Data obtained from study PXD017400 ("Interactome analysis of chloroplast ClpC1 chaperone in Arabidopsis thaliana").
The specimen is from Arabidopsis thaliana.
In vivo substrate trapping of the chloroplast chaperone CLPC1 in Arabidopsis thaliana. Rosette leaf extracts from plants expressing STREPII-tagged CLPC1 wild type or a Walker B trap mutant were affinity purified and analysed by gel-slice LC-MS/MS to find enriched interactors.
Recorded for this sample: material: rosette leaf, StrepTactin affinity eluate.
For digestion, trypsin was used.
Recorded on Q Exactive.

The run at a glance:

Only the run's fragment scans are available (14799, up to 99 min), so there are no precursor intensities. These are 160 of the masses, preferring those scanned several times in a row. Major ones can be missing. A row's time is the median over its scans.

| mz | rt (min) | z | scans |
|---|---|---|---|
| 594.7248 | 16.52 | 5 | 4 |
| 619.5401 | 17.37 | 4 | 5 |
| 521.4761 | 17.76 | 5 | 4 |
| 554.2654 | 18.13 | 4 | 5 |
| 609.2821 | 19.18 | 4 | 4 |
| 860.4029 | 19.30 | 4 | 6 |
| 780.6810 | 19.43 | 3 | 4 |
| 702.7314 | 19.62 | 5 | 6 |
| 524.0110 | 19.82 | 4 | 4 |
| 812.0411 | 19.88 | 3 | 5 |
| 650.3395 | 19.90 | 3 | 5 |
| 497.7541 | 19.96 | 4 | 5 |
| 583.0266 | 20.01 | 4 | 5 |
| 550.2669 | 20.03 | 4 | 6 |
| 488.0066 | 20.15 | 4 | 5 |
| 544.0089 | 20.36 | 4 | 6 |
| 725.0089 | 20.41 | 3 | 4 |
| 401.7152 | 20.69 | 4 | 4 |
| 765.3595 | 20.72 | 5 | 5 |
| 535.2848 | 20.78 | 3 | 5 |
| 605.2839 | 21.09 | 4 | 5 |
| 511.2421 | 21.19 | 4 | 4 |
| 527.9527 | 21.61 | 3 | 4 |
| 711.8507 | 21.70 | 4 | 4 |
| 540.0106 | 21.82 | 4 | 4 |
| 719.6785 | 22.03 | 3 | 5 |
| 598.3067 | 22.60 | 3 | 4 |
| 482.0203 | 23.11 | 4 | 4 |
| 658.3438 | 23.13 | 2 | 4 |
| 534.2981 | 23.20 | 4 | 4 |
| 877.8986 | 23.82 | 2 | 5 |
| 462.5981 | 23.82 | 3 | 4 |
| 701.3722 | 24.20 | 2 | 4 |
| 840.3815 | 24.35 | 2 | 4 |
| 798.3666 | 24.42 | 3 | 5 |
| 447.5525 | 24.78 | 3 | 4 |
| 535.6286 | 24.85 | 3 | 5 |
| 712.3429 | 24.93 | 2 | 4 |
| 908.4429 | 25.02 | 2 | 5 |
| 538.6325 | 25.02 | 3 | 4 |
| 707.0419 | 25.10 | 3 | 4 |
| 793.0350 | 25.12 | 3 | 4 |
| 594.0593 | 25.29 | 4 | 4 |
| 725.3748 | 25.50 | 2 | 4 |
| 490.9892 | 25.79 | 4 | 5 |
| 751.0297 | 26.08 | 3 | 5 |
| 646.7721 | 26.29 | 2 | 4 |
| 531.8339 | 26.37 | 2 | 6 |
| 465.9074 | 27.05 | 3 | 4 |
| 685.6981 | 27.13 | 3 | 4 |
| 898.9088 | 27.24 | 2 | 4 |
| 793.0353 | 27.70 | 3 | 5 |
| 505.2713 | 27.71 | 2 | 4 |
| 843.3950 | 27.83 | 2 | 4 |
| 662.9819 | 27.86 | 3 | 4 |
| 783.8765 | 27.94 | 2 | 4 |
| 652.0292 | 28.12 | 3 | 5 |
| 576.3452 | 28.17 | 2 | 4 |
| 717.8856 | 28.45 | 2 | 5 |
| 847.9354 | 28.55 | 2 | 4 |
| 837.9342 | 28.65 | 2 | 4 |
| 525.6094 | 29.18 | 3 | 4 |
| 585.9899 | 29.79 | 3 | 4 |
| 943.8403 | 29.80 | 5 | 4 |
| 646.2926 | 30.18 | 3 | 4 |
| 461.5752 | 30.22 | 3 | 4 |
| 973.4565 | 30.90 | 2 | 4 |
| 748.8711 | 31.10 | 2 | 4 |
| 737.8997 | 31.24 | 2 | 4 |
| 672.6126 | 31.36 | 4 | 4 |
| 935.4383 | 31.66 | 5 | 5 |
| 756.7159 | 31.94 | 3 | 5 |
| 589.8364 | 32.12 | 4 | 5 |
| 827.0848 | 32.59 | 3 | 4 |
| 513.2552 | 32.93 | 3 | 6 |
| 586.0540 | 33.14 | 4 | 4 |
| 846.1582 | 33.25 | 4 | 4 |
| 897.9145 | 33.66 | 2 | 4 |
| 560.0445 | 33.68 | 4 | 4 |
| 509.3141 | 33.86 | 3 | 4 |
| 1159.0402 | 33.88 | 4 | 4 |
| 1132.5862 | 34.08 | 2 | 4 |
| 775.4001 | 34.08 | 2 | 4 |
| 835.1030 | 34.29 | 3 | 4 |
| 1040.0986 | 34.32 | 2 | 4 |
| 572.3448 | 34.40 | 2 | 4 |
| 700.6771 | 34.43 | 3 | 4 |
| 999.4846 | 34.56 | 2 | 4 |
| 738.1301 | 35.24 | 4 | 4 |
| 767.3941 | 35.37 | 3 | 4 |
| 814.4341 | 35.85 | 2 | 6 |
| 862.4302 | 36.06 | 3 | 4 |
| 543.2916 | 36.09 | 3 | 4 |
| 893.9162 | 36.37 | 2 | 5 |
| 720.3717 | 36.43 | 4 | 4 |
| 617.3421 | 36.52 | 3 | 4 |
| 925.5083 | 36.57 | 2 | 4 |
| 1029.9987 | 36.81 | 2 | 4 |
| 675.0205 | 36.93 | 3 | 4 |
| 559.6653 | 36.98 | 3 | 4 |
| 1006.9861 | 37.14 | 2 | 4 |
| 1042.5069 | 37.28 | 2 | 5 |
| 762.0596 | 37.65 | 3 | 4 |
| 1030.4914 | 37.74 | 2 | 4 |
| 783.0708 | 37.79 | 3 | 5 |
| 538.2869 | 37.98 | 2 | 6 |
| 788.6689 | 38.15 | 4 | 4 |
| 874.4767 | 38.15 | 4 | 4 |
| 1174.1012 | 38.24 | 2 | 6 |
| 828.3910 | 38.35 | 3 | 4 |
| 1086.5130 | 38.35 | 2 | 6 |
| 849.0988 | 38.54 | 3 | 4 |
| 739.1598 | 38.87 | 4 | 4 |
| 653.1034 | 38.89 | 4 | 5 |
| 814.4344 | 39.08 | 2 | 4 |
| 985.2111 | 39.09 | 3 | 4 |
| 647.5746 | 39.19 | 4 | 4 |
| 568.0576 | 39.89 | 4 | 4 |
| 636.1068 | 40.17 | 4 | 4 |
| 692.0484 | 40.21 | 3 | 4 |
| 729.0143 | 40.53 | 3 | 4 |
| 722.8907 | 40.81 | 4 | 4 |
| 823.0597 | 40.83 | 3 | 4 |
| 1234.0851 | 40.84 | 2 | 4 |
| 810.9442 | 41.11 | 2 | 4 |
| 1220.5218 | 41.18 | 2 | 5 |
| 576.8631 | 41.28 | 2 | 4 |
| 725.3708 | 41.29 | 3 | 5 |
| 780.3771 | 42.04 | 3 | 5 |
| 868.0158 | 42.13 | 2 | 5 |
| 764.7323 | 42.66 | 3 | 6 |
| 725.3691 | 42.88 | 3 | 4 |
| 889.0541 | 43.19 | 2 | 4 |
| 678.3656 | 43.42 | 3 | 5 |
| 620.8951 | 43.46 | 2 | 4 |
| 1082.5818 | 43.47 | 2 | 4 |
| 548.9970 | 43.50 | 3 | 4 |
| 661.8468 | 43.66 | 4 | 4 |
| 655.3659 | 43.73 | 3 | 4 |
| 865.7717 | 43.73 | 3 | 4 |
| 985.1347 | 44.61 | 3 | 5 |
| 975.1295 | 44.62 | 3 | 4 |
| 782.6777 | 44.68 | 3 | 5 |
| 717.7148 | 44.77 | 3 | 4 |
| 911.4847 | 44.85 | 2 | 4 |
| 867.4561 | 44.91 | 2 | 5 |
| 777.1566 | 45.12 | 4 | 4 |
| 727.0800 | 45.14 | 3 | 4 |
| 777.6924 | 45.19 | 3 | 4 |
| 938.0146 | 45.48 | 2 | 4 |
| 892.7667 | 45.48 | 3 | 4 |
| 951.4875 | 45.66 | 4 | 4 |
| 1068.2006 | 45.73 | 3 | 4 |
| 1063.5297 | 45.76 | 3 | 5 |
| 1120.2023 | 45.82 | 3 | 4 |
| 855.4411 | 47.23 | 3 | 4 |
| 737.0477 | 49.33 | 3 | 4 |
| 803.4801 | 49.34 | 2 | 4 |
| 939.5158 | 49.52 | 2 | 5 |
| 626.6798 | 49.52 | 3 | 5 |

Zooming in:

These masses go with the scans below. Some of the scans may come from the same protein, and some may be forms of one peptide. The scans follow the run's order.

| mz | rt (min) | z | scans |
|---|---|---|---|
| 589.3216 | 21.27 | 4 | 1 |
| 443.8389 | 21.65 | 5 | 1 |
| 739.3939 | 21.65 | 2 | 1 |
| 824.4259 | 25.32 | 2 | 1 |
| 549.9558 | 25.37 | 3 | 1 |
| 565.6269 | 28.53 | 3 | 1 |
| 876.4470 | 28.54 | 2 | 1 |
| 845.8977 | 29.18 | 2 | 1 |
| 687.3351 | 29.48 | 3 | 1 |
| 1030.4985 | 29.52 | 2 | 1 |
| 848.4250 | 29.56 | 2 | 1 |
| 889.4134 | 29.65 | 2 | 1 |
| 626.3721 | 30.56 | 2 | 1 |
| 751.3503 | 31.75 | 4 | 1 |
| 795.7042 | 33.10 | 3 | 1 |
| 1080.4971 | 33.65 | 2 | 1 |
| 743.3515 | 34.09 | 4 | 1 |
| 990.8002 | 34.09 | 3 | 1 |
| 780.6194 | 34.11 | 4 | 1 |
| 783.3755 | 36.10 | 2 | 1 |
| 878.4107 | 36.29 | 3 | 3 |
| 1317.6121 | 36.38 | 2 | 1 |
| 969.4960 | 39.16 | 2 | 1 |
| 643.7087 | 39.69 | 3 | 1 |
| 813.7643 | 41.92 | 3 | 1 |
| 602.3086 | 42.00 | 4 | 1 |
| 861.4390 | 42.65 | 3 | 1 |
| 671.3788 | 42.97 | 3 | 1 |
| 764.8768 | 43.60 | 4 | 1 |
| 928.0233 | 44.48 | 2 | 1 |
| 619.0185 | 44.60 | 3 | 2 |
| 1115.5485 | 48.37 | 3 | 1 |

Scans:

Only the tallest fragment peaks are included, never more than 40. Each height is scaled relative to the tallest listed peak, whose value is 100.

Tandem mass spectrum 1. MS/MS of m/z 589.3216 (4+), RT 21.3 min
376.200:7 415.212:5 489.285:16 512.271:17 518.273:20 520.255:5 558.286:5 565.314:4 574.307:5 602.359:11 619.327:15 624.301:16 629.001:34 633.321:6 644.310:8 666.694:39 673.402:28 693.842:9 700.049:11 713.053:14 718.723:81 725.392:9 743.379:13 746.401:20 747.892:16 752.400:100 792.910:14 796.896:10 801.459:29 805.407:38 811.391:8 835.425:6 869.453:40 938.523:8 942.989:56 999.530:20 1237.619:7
First choice: VTGVIFKDEKGNQHQALLSNR
ID confidence: 0.99
Identified fragments: 376.200 is y3 | 489.285 is y4 | 602.359 is y5 | 619.327 is y11++ | 629.001 is y16+++ | 666.694 is y17+++ | 673.402 is y6 | 718.723 is y19+++ | 747.892 is y13++ | 752.400 is y20+++ | 796.896 is y14-NH3++ | 801.459 is y7 | 805.407 is y14++ | 869.453 is y15++ | 938.523 is y8 | 942.989 is y16++ | 999.530 is y17++ | 1237.619 is y11

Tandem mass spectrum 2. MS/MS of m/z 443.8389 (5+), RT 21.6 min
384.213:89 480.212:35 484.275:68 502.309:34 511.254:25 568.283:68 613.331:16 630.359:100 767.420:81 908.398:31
First choice: VKDLAGDHGQNLTVHQVDLR
ID confidence: 0.90
Identified fragments: 384.213 is y6++ | 484.275 is y8++ | 511.254 is b10++ | 568.283 is b11++ | 613.331 is y5-NH3 | 630.359 is y5 | 767.420 is y6

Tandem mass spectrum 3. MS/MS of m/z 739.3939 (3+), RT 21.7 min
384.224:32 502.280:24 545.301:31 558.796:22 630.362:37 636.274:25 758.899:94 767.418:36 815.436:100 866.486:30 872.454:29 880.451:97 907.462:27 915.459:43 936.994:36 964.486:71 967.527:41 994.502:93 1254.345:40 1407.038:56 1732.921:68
First choice: VKDLAGDHGQNLTVHQVDLR selected as M+1
ID confidence: 0.90
Identified fragments: 630.362 is y5 | 758.899 is y13++ | 767.418 is y6 | 866.486 is y7 | 880.451 is y16++ | 936.994 is y17++ | 964.486 is b18++ | 967.527 is y8 | 994.502 is y18++

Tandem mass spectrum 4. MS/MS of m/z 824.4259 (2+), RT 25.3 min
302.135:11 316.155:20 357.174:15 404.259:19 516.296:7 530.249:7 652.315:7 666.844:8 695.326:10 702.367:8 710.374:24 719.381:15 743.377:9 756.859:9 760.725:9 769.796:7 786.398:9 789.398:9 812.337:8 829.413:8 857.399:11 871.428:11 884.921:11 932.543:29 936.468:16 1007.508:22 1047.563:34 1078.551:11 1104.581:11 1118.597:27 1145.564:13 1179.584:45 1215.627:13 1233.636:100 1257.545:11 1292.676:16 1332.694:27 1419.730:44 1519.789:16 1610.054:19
First choice: DISVDADGTSLAVKEK
ID confidence: 0.90
Identified fragments: 302.135 is int SVD | 316.155 is b3 | 530.249 is b5 | 666.844 is y13++ | 710.374 is y14++ | 932.543 is y9 | 1047.563 is y10 | 1118.597 is y11 | 1215.627 is y12-H2O | 1233.636 is y12 | 1332.694 is y13 | 1419.730 is y14

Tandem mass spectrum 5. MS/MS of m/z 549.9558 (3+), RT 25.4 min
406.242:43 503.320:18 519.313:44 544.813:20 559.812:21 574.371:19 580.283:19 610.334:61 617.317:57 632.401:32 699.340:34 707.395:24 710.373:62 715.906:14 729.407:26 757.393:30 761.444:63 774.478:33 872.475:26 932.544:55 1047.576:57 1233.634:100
Same neutral mass as scan 4, in a different charge state and at about the same time. The peaks in common include that scan's y9, y10, y12 and y14++.
First choice: DISVDADGTSLAVKEK
ID confidence: 0.90
Identified fragments: 503.320 is y4 | 559.812 is y11++ | 617.317 is y12++ | 710.373 is y14++ | 774.478 is y7 | 932.544 is y9 | 1047.576 is y10 | 1233.634 is y12

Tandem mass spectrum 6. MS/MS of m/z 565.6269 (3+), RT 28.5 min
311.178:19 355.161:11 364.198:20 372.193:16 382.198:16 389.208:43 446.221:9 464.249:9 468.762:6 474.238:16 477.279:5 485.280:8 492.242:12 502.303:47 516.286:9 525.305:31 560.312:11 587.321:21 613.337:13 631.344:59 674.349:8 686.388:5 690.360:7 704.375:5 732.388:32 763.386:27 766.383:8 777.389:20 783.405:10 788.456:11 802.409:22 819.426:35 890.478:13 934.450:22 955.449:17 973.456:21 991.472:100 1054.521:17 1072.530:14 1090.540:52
First choice: GASIYIVGDSTEINQK
ID confidence: 0.99
Identified fragments: 372.193 is y3-NH3 | 389.208 is y3 | 464.249 is a5 | 474.238 is b5-H2O | 485.280 is y4-NH3 | 492.242 is b5 | 502.303 is y4 | 587.321 is b6-H2O | 613.337 is y5-H2O | 631.344 is y5 | 686.388 is b7-H2O | 732.388 is y6 | 802.409 is y7-NH3 | 819.426 is y7 | 934.450 is y8 | 973.456 is y9-H2O | 991.472 is y9 | 1072.530 is y10-H2O | 1090.540 is y10

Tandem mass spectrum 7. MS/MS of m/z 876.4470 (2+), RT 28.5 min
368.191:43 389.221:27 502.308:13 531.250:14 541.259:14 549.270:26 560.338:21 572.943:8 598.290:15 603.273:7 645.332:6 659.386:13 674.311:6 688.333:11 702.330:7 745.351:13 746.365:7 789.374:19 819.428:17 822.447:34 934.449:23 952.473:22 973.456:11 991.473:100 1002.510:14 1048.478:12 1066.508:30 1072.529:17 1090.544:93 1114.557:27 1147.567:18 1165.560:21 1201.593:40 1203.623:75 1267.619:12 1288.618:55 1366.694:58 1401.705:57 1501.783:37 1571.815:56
First choice: unassigned

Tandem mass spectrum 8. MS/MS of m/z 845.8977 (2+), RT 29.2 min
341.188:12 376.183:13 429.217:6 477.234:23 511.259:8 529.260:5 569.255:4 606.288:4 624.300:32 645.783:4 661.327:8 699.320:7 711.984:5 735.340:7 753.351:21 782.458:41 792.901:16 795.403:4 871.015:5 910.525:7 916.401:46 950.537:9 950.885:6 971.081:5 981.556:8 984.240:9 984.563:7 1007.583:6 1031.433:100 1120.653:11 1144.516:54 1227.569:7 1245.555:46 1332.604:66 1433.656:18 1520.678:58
First choice: AVSTSTIDYEFTDGGK
ID confidence: 0.99
Identified fragments: 341.188 is b4-H2O | 376.183 is y4 | 477.234 is y5 | 529.260 is b6-H2O | 606.288 is y6-H2O | 624.300 is y6 | 735.340 is y7-H2O | 753.351 is y7 | 916.401 is y8 | 1031.433 is y9 | 1144.516 is y10 | 1227.569 is y11-H2O | 1245.555 is y11 | 1332.604 is y12 | 1433.656 is y13 | 1520.678 is y14

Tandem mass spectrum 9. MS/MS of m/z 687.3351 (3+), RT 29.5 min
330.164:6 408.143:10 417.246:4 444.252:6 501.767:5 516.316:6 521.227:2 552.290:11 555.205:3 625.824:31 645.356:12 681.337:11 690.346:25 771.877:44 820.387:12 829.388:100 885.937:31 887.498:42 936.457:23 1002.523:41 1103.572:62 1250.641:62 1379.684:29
First choice: TSTIDYEFTDGGKEVELR
ID confidence: 0.99
Identified fragments: 408.143 is int DYE | 417.246 is y3 | 444.252 is y8++ | 501.767 is y9++ | 516.316 is y4 | 521.227 is int IDYE | 552.290 is y10++ | 625.824 is y11++ | 645.356 is y5 | 681.337 is prec-H2O+++ | 690.346 is y12++ | 771.877 is y13++ | 820.387 is y14-H2O++ | 829.388 is y14++ | 885.937 is y15++ | 887.498 is y8 | 936.457 is y16++ | 1002.523 is y9 | 1103.572 is y10 | 1250.641 is y11 | 1379.684 is y12

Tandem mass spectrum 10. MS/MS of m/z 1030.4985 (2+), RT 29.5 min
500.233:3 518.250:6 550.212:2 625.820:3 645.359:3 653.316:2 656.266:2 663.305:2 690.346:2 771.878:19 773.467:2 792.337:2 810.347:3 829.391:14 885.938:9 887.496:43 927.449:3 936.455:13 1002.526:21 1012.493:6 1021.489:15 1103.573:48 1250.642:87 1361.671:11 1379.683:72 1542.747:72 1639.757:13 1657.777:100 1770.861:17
Same neutral mass as scan 9, in a different charge state and at about the same time. Recurring here: that scan's y11, y11++, y12, y12++, y13++, y14++, y15++ and y16++.
First choice: TSTIDYEFTDGGKEVELR
ID confidence: 0.99
Identified fragments: 500.233 is b5-H2O | 518.250 is b5 | 625.820 is y11++ | 645.359 is y5 | 663.305 is b6-H2O | 690.346 is y12++ | 771.878 is y13++ | 792.337 is b7-H2O | 810.347 is b7 | 829.391 is y14++ | 885.938 is y15++ | 887.496 is y8 | 927.449 is y16-H2O++ | 936.455 is y16++ | 1002.526 is y9 | 1021.489 is prec-H2O++ | 1103.573 is y10 | 1250.642 is y11 | 1361.671 is y12-H2O | 1379.683 is y12 | 1542.747 is y13 | 1639.757 is y14-H2O | 1657.777 is y14 | 1770.861 is y15

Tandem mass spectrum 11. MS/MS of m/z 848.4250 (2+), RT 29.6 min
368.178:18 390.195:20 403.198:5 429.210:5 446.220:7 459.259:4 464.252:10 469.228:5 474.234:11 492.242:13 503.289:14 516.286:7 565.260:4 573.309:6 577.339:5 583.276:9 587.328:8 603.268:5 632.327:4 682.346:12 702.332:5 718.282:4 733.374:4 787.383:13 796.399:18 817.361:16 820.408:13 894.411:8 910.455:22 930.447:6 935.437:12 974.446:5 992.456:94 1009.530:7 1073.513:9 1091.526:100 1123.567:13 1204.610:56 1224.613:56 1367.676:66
Against scan 6, the neutral mass is about 0.98 Da heavier. Shared peaks include that scan's b5. Shifted by that mass: that scan's y4 to 503.289, y5 to 632.327, y6 to 733.374, y7 to 820.408, y8 to 935.437.
First choice: GASIYIVGDSTEIN[Deamidated]QK
ID confidence: 0.85
Runners-up: GASIYIVGDSTEINQ[Deamidated]K (prob. 0.15)
Too few site-determining ions to place the modification firmly.
Identified fragments (first sequence): 464.252 is a5 | 474.234 is b5-H2O | 492.242 is b5 | 503.289 is y4 | 632.327 is y5 | 733.374 is y6 | 820.408 is y7 | 935.437 is y8 | 974.446 is y9-H2O | 992.456 is y9 | 1073.513 is y10-H2O | 1091.526 is y10 | 1204.610 is y11 | 1367.676 is y12

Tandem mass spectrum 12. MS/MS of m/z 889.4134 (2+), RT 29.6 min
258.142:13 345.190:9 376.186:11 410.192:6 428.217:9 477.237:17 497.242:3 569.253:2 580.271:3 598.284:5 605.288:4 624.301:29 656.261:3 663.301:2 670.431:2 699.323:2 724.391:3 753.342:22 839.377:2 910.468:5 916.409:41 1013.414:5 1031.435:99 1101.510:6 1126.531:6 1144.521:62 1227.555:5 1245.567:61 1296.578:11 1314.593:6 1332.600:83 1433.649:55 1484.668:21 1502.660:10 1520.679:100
Compared with scan 8, this peptide measures about 87.03 Da heavier. Shared peaks include that scan's y7, y8, y9, y10, y11, y12, y13 and y14.
First choice: SAVSTSTIDYEFTDGGK
ID confidence: 0.99
Identified fragments: 258.142 is b3 | 376.186 is y4 | 428.217 is b5-H2O | 477.237 is y5 | 624.301 is y6 | 753.342 is y7 | 916.409 is y8 | 1031.435 is y9 | 1144.521 is y10 | 1227.555 is y11-H2O | 1245.567 is y11 | 1314.593 is y12-H2O | 1332.600 is y12 | 1433.649 is y13 | 1502.660 is y14-H2O | 1520.679 is y14

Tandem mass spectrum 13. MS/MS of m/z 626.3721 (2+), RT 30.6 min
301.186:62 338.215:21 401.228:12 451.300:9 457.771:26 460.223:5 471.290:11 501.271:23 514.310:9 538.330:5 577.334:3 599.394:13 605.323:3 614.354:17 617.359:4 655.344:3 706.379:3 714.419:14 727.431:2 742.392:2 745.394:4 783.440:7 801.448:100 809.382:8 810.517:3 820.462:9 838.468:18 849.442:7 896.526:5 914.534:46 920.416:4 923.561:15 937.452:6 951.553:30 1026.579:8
First choice: [Gln->pyro-Glu]-QLIISDKGLPGK
ID confidence: 0.99
Identified fragments: 301.186 is y3 | 401.228 is y8++ | 451.300 is b4 | 457.771 is y9++ | 471.290 is y5 | 514.310 is y10++ | 538.330 is b5 | 599.394 is y6 | 617.359 is prec-H2O++ | 714.419 is y7 | 783.440 is y8-H2O | 801.448 is y8 | 820.462 is b8-H2O | 838.468 is b8 | 896.526 is y9-H2O | 914.534 is y9 | 923.561 is a9 | 951.553 is b9

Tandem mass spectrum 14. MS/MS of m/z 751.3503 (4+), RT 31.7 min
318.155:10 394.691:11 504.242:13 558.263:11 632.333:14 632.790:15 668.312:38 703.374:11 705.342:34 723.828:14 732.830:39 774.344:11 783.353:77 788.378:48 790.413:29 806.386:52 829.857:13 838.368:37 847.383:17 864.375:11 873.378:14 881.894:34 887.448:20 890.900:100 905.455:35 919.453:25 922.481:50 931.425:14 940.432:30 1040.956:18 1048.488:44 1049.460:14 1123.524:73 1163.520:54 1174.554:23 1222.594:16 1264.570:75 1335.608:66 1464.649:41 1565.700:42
First choice: HLYSGFTVW[Dioxidation]VSQTEATDEESAKEEAR
ID confidence: 0.90
Identified fragments: 394.691 is b7-H2O++ | 504.242 is y4 | 558.263 is b5 | 632.333 is y5 | 632.790 is y11++ | 668.312 is y12++ | 703.374 is y6 | 705.342 is b6 | 723.828 is y13-H2O++ | 732.830 is y13++ | 774.344 is y14-H2O++ | 783.353 is y14++ | 788.378 is b7-H2O | 790.413 is y7 | 806.386 is b7 | 847.383 is y15++ | 881.894 is y16-H2O++ | 887.448 is b8-H2O | 890.900 is y16++ | 905.455 is b8 | 919.453 is y8 | 931.425 is y17-H2O++ | 940.432 is y17++ | 1040.956 is y18-NH3++ | 1048.488 is y9 | 1049.460 is y18++ | 1123.524 is b9 | 1163.520 is y10 | 1222.594 is b10 | 1264.570 is y11 | 1335.608 is y12 | 1464.649 is y13 | 1565.700 is y14

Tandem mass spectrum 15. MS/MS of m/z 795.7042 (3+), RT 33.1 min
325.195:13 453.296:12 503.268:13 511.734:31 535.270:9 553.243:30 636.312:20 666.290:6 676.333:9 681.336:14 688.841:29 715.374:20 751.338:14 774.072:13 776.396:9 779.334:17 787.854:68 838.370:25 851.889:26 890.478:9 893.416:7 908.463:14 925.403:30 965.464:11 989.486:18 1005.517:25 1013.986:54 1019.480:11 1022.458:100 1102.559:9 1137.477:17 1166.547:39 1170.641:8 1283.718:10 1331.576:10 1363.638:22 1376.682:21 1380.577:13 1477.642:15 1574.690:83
First choice: GDWPNIKPPGWDPSSDTGPHPQ
ID confidence: 0.99
Identified fragments: 503.268 is b9++ | 511.734 is y10++ | 535.270 is y5 | 553.243 is int PPGWD | 636.312 is y6 | 666.290 is b6-NH3 | 751.338 is y7 | 779.334 is y15-NH3++ | 787.854 is y15++ | 838.370 is y8 | 851.889 is y16++ | 908.463 is b8 | 925.403 is y9 | 965.464 is y18++ | 1005.517 is b9 | 1013.986 is y19++ | 1022.458 is y10 | 1137.477 is y11 | 1363.638 is b12 | 1380.577 is y13 | 1477.642 is y14 | 1574.690 is y15

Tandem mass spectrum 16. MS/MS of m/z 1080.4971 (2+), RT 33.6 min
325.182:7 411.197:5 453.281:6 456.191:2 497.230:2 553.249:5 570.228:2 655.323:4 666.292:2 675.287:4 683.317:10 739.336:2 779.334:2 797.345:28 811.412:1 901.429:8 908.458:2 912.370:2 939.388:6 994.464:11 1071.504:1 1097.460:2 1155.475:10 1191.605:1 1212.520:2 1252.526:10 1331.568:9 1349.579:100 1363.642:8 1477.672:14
Relative to scan 15, the neutral mass is about 225.11 Da lighter. Shared peaks include scan 15's b8 and b12. Shifted by that mass: that scan's y6 to 411.197 (y4 here), y10 to 797.345 (y8 here), y11 to 912.370 (y9 here), y13 to 1155.475 (y11 here), y14 to 1252.526 (y12 here).
First choice: GDWPNIKPPGWDPSSDTGPH
ID confidence: 0.99
Identified fragments: 411.197 is y4 | 453.281 is int PNIK | 456.191 is b4 | 570.228 is b5 | 655.323 is a6 | 666.292 is b6-NH3 | 675.287 is y13++ | 683.317 is b6 | 739.336 is y14++ | 779.334 is y8-H2O | 797.345 is y8 | 811.412 is b7 | 901.429 is y17++ | 908.458 is b8 | 912.370 is y9 | 994.464 is y18++ | 1071.504 is prec-H2O++ | 1155.475 is y11 | 1252.526 is y12 | 1331.568 is y13-H2O | 1349.579 is y13 | 1363.642 is b12 | 1477.672 is y14

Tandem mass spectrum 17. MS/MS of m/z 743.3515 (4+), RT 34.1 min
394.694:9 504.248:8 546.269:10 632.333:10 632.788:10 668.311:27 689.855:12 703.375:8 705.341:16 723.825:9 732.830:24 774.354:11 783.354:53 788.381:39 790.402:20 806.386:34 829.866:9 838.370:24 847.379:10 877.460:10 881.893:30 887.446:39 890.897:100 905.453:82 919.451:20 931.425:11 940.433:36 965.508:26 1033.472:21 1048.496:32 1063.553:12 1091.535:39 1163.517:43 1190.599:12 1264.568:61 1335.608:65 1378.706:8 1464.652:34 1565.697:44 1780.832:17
Against scan 14, the neutral mass is about 32.00 Da lighter. Shared peaks include scan 14's y12++, y13, y13++, y14, y14++, y15++, y16++ and y17++. Moved by the same mass, divided by the ion's charge: that scan's b9 to 1091.535, b10 to 1190.599, y18++ to 1033.472.
First choice: HLYSGFTVWVSQTEATDEESAKEEAR
ID confidence: 0.99
Identified fragments: 394.694 is b7-H2O++ | 504.248 is y4 | 546.269 is b9++ | 632.333 is y5 | 632.788 is y11++ | 668.311 is y12++ | 703.375 is y6 | 705.341 is b6 | 723.825 is y13-H2O++ | 732.830 is y13++ | 774.354 is y14-H2O++ | 783.354 is y14++ | 788.381 is b7-H2O | 790.402 is y7 | 806.386 is b7 | 838.370 is y15-H2O++ | 847.379 is y15++ | 877.460 is a8 | 881.893 is y16-H2O++ | 887.446 is b8-H2O | 890.897 is y16++ | 905.453 is b8 | 919.451 is y8 | 931.425 is y17-H2O++ | 940.433 is y17++ | 1033.472 is y18++ | 1048.496 is y9 | 1091.535 is b9 | 1163.517 is y10 | 1190.599 is b10 | 1264.568 is y11 | 1335.608 is y12 | 1464.652 is y13 | 1565.697 is y14

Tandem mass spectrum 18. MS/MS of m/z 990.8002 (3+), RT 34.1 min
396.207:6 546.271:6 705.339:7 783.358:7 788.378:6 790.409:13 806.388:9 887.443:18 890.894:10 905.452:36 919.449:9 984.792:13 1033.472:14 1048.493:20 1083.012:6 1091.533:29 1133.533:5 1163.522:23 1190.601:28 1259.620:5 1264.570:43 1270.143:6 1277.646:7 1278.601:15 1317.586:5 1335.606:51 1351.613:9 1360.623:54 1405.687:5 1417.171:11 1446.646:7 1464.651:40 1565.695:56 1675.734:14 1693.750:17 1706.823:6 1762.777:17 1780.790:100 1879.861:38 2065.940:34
The same neutral mass as scan 17, at another charge and at about the same time. Shared peaks include that scan's y10, y11, y12, y13, y14, y14++, y16++ and y18++.
First choice: HLYSGFTVWVSQTEATDEESAKEEAR
ID confidence: 0.99
Identified fragments: 396.207 is b3-H2O | 546.271 is b9++ | 705.339 is b6 | 783.358 is y14++ | 788.378 is b7-H2O | 790.409 is y7 | 806.388 is b7 | 887.443 is b8-H2O | 890.894 is y16++ | 905.452 is b8 | 919.449 is y8 | 984.792 is prec-H2O+++ | 1033.472 is y18++ | 1048.493 is y9 | 1083.012 is y19++ | 1091.533 is b9 | 1133.533 is y20++ | 1163.522 is y10 | 1190.601 is b10 | 1259.620 is b11-H2O | 1264.570 is y11 | 1277.646 is b11 | 1317.586 is y12-H2O | 1335.606 is y12 | 1351.613 is y24-H2O++ | 1360.623 is y24++ | 1405.687 is b12 | 1417.171 is y25++ | 1446.646 is y13-H2O | 1464.651 is y13 | 1565.695 is y14 | 1675.734 is y15-H2O | 1693.750 is y15 | 1706.823 is b15 | 1762.777 is y16-H2O | 1780.790 is y16 | 1879.861 is y17 | 2065.940 is y18

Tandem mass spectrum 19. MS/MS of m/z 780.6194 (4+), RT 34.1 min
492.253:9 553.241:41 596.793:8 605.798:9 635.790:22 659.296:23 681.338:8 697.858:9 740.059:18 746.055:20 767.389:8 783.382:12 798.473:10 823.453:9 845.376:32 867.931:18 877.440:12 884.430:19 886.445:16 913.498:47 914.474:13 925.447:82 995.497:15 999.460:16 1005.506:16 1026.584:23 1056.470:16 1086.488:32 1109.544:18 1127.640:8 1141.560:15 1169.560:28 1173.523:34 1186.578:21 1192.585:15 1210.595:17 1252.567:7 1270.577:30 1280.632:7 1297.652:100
First choice: LGC[Carbamidomethyl]RGDWPNIKPPGWDPSSDTGPHPQFT
ID confidence: 0.99
Identified fragments: 492.253 is y4 | 553.241 is int PPGWD | 635.790 is y12++ | 659.296 is b6 | 697.858 is b12++ | 783.382 is y7 | 845.376 is b7 | 867.931 is b15++ | 884.430 is y8 | 925.447 is b16++ | 999.460 is y9 | 1056.470 is b9 | 1086.488 is y10 | 1141.560 is a10 | 1169.560 is b10 | 1173.523 is y11 | 1252.567 is y12-H2O | 1270.577 is y12 | 1280.632 is b11-NH3 | 1297.652 is b11

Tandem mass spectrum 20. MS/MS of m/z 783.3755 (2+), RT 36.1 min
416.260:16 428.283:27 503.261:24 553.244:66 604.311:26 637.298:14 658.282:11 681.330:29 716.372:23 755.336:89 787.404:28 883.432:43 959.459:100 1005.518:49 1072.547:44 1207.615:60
Compared with scan 16, the neutral mass is about 594.24 Da lighter. Shifted by that mass, divided by the ion's charge: scan 16's y12 to 658.282 (y6 here), y13 to 755.336 (y7 here), y14 to 883.432 (y8 here), y17++ to 604.311 (y11++ here).
First choice: GDWPNIKPPGWDPS
ID confidence: 0.90
Identified fragments: 503.261 is b9++ | 553.244 is int PPGWD | 604.311 is y11++ | 658.282 is y6 | 755.336 is y7 | 883.432 is y8 | 1005.518 is b9 | 1207.615 is y11

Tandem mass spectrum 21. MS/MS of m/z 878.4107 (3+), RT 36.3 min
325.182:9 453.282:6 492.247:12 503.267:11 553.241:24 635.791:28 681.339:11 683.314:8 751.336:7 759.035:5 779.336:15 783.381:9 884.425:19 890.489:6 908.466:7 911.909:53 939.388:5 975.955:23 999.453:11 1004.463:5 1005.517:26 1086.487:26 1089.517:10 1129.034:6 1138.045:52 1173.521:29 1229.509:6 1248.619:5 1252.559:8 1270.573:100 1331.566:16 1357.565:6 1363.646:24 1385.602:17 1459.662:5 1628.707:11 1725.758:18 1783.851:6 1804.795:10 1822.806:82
Against scan 15, this peptide measures about 248.12 Da heavier. The peaks in common include that scan's b8, b9, b9++ and b12. Shifted by that mass: scan 15's y5 to 783.381 (y7 here), y6 to 884.425 (y8 here), y7 to 999.453 (y9 here), y8 to 1086.487 (y10 here), y9 to 1173.521 (y11 here).
First choice: GDWPNIKPPGWDPSSDTGPHPQFT
ID confidence: 0.99
Identified fragments: 453.282 is int PNIK | 492.247 is y4 | 503.267 is b9++ | 553.241 is int PPGWD | 635.791 is y12++ | 683.314 is b6 | 759.035 is y21+++ | 783.381 is y7 | 884.425 is y8 | 908.466 is b8 | 911.909 is y17++ | 975.955 is y18++ | 999.453 is y9 | 1005.517 is b9 | 1086.487 is y10 | 1089.517 is y20++ | 1129.034 is y21-H2O++ | 1138.045 is y21++ | 1173.521 is y11 | 1248.619 is b11 | 1252.559 is y12-H2O | 1270.573 is y12 | 1363.646 is b12 | 1385.602 is y13 | 1628.707 is y15 | 1725.758 is y16 | 1804.795 is y17-H2O | 1822.806 is y17

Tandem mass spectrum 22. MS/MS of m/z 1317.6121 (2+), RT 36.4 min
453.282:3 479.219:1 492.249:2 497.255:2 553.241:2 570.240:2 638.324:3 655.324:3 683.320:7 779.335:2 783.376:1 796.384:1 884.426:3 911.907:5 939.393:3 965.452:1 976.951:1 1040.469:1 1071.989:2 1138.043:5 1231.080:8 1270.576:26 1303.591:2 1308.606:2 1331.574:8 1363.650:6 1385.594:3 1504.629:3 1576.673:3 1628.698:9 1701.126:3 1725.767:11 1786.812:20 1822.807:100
First choice: GDWPNIKPPGWDPSSDTGPHPQFT selected as M+1
ID confidence: 0.99
Identified fragments: 453.282 is int PNIK | 492.249 is y4 | 553.241 is int PPGWD | 570.240 is b5 | 655.324 is a6 | 683.320 is b6 | 783.376 is y7 | 884.426 is y8 | 911.907 is y17++ | 1138.043 is y21++ | 1231.080 is y22++ | 1270.576 is y12 | 1308.606 is prec-NH3++ | 1363.650 is b12 | 1385.594 is y13 | 1628.698 is y15 | 1725.767 is y16 | 1822.807 is y17

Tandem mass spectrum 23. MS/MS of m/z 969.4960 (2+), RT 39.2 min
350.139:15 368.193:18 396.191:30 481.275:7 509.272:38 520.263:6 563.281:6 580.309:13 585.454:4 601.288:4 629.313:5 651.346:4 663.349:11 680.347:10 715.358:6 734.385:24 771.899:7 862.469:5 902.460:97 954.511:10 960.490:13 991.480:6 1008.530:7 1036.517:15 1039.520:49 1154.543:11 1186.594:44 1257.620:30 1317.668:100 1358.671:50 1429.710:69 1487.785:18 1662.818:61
First choice: [Gln->pyro-Glu]-QGNLLATAFHPELTADTR
ID confidence: 0.99
Identified fragments: 368.193 is a4 | 396.191 is b4 | 481.275 is a5 | 509.272 is b5 | 520.263 is y9++ | 563.281 is y5 | 580.309 is b6 | 629.313 is y11++ | 663.349 is b7-H2O | 715.358 is y13++ | 734.385 is b8-H2O | 771.899 is y14++ | 902.460 is y8 | 960.490 is prec-H2O++ | 1008.530 is a10 | 1036.517 is b10 | 1039.520 is y9 | 1186.594 is y10 | 1257.620 is y11 | 1358.671 is y12 | 1429.710 is y13 | 1662.818 is b16

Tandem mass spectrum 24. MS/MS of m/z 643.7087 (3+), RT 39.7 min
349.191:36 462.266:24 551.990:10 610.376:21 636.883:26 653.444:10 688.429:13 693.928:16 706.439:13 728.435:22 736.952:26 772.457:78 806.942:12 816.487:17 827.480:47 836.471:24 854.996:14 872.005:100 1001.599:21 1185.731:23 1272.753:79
First choice: SVAQASLSALK[Carbamidomethyl]QLIISDK
ID confidence: 0.90
Identified fragments: 636.883 is y11++ | 688.429 is y6 | 728.435 is y13-NH3++ | 736.952 is y13++ | 772.457 is y14++ | 816.487 is y7 | 827.480 is y15-H2O++ | 872.005 is y16++ | 1001.599 is y8 | 1185.731 is y10 | 1272.753 is y11

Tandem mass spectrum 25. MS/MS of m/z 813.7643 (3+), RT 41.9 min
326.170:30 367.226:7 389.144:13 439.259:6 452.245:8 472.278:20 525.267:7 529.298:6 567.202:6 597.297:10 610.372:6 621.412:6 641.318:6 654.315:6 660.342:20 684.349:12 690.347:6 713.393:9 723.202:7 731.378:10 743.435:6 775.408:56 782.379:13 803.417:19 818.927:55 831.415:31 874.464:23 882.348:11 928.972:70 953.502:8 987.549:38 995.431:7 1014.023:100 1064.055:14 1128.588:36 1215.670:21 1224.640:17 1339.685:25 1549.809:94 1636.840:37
First choice: no reliable match

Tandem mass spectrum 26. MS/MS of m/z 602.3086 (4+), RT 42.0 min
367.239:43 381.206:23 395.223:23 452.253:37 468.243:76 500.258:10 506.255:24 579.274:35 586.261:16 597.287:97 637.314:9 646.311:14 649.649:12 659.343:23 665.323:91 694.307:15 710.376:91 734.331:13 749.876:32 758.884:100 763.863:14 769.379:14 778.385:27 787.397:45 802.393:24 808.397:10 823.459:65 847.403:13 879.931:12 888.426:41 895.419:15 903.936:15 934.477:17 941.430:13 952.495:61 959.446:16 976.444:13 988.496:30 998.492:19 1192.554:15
First choice: ELAVGLGYSPLDSKELLESFSK + an aluminium ion in place of three protons (+23.958 Da) (site open)
ID confidence: 0.40
Runners-up: another sequence or form (prob. 0.60)
Identified fragments: 381.206 is y3 | 395.223 is b4-H2O | 452.253 is b5-H2O | 468.243 is y4 | 506.255 is y13+++ | 579.274 is y5-H2O | 597.287 is y5 | 646.311 is y17+++ | 665.323 is y18+++ | 710.376 is y6 | 749.876 is y13-H2O++ | 758.884 is y13++ | 802.393 is y14++ | 823.459 is y7 | 903.936 is y16-NH3++ | 934.477 is y8-H2O | 952.495 is y8 | 988.496 is y18-H2O++

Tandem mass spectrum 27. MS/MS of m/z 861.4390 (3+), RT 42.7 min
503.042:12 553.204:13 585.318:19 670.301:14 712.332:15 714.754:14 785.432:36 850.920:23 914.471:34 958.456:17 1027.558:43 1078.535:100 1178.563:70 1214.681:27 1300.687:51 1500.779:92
First choice: ILAEGPDSVAEAESSVLESLSSHVR
ID confidence: 0.90
Identified fragments: 585.318 is y5 | 785.432 is y7 | 850.920 is y16++ | 914.471 is y8 | 1027.558 is y9 | 1078.535 is y21++ | 1178.563 is y23++ | 1300.687 is y12 | 1500.779 is y14

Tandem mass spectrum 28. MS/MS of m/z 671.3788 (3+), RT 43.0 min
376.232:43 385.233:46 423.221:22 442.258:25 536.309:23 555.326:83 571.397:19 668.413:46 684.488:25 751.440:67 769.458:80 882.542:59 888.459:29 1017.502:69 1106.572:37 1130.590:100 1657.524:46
First choice: RN[Deamidated]GLLITLLETNHLFEK
ID confidence: 0.95
Identified fragments: 376.232 is b7-H2O++ | 385.233 is b7++ | 423.221 is y3 | 536.309 is y4 | 555.326 is b5 | 668.413 is b6 | 769.458 is b7 | 882.542 is b8 | 888.459 is y7 | 1017.502 is y8 | 1130.590 is y9

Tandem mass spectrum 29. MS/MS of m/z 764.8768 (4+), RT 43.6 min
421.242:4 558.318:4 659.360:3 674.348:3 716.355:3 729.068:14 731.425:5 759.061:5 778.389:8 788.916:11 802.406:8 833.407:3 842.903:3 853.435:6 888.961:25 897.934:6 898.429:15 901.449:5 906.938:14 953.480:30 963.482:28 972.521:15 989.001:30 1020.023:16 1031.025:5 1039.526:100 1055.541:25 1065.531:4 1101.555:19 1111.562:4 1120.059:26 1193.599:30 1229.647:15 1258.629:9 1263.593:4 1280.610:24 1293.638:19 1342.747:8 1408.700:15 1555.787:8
First choice: NLNEAEFEALLQEFKTDYNQTHFVR
ID confidence: 0.99
Identified fragments: 558.318 is y4 | 659.360 is y5 | 778.389 is y12++ | 842.903 is y13++ | 888.961 is b15++ | 897.934 is y14-H2O++ | 898.429 is y14-NH3++ | 906.938 is y14++ | 963.482 is y15++ | 1020.023 is y16++ | 1055.541 is y17++ | 1111.562 is y18-NH3++ | 1120.059 is y18++ | 1193.599 is y19++ | 1263.593 is y10-NH3 | 1280.610 is y10 | 1293.638 is y21++ | 1408.700 is y11 | 1555.787 is y12
Likely also present: TLTAEAESFLKEGIQEQLER (3+), giving 674.348 is y5 | 802.406 is y6 | 1101.555 is y9 | 1229.647 is y10

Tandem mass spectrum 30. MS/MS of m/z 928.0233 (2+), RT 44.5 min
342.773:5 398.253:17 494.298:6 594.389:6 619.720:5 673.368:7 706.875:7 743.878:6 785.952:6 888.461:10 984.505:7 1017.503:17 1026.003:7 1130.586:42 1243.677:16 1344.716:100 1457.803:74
Compared with scan 28, the neutral mass is about 157.08 Da lighter. Recurring here: that scan's y7, y8 and y9.
First choice: NGLLITLLETNHLFEK
ID confidence: 0.99
Identified fragments: 494.298 is b5-NH3 | 673.368 is y5 | 785.952 is y13++ | 888.461 is y7 | 1017.503 is y8 | 1130.586 is y9 | 1243.677 is y10 | 1344.716 is y11 | 1457.803 is y12

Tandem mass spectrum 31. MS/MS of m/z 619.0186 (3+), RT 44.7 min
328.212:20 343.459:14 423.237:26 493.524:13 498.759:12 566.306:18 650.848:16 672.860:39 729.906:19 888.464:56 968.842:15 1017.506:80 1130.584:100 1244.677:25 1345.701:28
Same neutral mass as scan 30, in a different charge state and at about the same time. Shared peaks include scan 30's y7, y8 and y9.
First choice: NGLLITLLETNHLFEK
ID confidence: 0.90
Identified fragments: 672.860 is y11++ | 888.464 is y7 | 1017.506 is y8 | 1130.584 is y9

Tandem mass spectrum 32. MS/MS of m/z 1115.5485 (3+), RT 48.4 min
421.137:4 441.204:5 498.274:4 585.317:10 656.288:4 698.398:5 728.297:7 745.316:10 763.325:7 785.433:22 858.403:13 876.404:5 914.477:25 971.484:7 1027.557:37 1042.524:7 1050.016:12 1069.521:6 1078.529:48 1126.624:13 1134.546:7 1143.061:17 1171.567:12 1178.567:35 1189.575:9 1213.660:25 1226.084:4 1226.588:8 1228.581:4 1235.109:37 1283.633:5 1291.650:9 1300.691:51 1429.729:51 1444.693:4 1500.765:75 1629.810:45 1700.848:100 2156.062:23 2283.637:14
Compared with scan 27, this peptide measures about 762.33 Da heavier. The peaks in common include scan 27's y5, y7, y8, y9, y12, y14, y21++ and y23++.
First choice: QTIDSW[Dioxidation]ILAEGPDSVAEAESSVLESLSSHVR
ID confidence: 0.85
Runners-up: another sequence or form (prob. 0.15)
Identified fragments: 421.137 is int DSW[Dioxidation] | 441.204 is b4-NH3 | 498.274 is y4 | 585.317 is y5 | 698.398 is y6 | 745.316 is b6-H2O | 763.325 is b6 | 785.433 is y7 | 858.403 is b7-H2O | 876.404 is b7 | 914.477 is y8 | 971.484 is b8-H2O | 1027.557 is y9 | 1042.524 is b9-H2O | 1050.016 is y20++ | 1069.521 is y21-H2O++ | 1078.529 is y21++ | 1126.624 is y10 | 1134.546 is y22-NH3++ | 1143.061 is y22++ | 1171.567 is b10-H2O | 1178.567 is y23++ | 1189.575 is b10 | 1213.660 is y11 | 1226.588 is y24-NH3++ | 1228.581 is b11-H2O | 1235.109 is y24++ | 1291.650 is y25++ | 1300.691 is y12 | 1429.729 is y13 | 1500.765 is y14 | 1629.810 is y15 | 1700.848 is y16 | 2156.062 is y21

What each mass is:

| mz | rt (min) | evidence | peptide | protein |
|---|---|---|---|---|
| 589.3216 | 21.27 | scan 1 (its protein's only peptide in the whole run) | VTGVIFKDEKGNQHQALLSNR | HTH (rests on one peptide) |
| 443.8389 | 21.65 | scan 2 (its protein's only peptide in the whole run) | VKDLAGDHGQNLTVHQVDLR | UGE4 (rests on one peptide) |
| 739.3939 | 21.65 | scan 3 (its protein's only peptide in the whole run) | VKDLAGDHGQNLTVHQVDLR selected as M+1 | UGE4 (rests on one peptide) |
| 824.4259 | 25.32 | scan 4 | DISVDADGTSLAVKEK | SKL2 |
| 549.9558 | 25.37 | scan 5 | DISVDADGTSLAVKEK | SKL2 |
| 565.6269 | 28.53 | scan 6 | GASIYIVGDSTEINQK | SKL2 |
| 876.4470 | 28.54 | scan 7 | not assigned | - |
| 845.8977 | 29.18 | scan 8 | AVSTSTIDYEFTDGGK | SKL2 |
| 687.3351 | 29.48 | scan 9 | TSTIDYEFTDGGKEVELR | SKL2 |
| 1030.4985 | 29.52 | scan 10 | TSTIDYEFTDGGKEVELR | SKL2 |
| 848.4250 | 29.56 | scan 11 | GASIYIVGDSTEIN[Deamidated]QK (site uncertain) | SKL2 |
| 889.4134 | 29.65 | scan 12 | SAVSTSTIDYEFTDGGK | SKL2 |
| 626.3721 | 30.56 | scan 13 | [Gln->pyro-Glu]-QLIISDKGLPGK | SKL2 |
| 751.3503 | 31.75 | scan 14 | HLYSGFTVW[Dioxidation]VSQTEATDEESAKEEAR | SKL2 |
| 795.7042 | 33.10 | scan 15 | GDWPNIKPPGWDPSSDTGPHPQ | SKL2 |
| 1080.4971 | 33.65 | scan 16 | GDWPNIKPPGWDPSSDTGPH | SKL2 |
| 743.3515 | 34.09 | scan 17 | HLYSGFTVWVSQTEATDEESAKEEAR | SKL2 |
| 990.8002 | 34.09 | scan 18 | HLYSGFTVWVSQTEATDEESAKEEAR | SKL2 |
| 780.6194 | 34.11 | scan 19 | LGC[Carbamidomethyl]RGDWPNIKPPGWDPSSDTGPHPQFT | SKL2 |
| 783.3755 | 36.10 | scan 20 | GDWPNIKPPGWDPS | SKL2 |
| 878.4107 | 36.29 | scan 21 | GDWPNIKPPGWDPSSDTGPHPQFT | SKL2 |
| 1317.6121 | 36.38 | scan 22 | GDWPNIKPPGWDPSSDTGPHPQFT selected as M+1 | SKL2 |
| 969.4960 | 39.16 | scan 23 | [Gln->pyro-Glu]-QGNLLATAFHPELTADTR | PDX2 |
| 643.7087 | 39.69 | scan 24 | SVAQASLSALK[Carbamidomethyl]QLIISDK | SKL2 |
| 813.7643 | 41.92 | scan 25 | not assigned | - |
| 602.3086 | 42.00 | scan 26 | ELAVGLGYSPLDSKELLESFSK and an aluminium ion in place of three protons (+23.958 Da), position not fixed by the fragments (only a guess) | SKL2, if the peptide is right |
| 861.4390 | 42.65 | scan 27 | ILAEGPDSVAEAESSVLESLSSHVR | SKL2 |
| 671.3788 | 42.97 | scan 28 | RN[Deamidated]GLLITLLETNHLFEK | SKL2 |
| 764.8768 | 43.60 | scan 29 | NLNEAEFEALLQEFKTDYNQTHFVR | CRD1 |
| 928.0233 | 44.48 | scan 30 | NGLLITLLETNHLFEK | SKL2 |
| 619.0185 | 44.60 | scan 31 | NGLLITLLETNHLFEK | SKL2 |
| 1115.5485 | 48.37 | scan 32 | QTIDSW[Dioxidation]ILAEGPDSVAEAESSVLESLSSHVR | SKL2 |

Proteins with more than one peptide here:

- Scans 4, 5, 6, 8, 9, 10, 11, 12, 13, 14, 15, 16, 17, 18, 19, 20, 21, 22, 24, 27, 28, 30, 31 and 32: 17 peptides of Probable inactive shikimate kinase like 2, chloroplastic (SKL2, O82290). These scans cover residues 71-92, 105-137, 185-200, 226-256, 277-302, 331-353 and 360-387 of its 387 residues. Scan 26 may belong here too.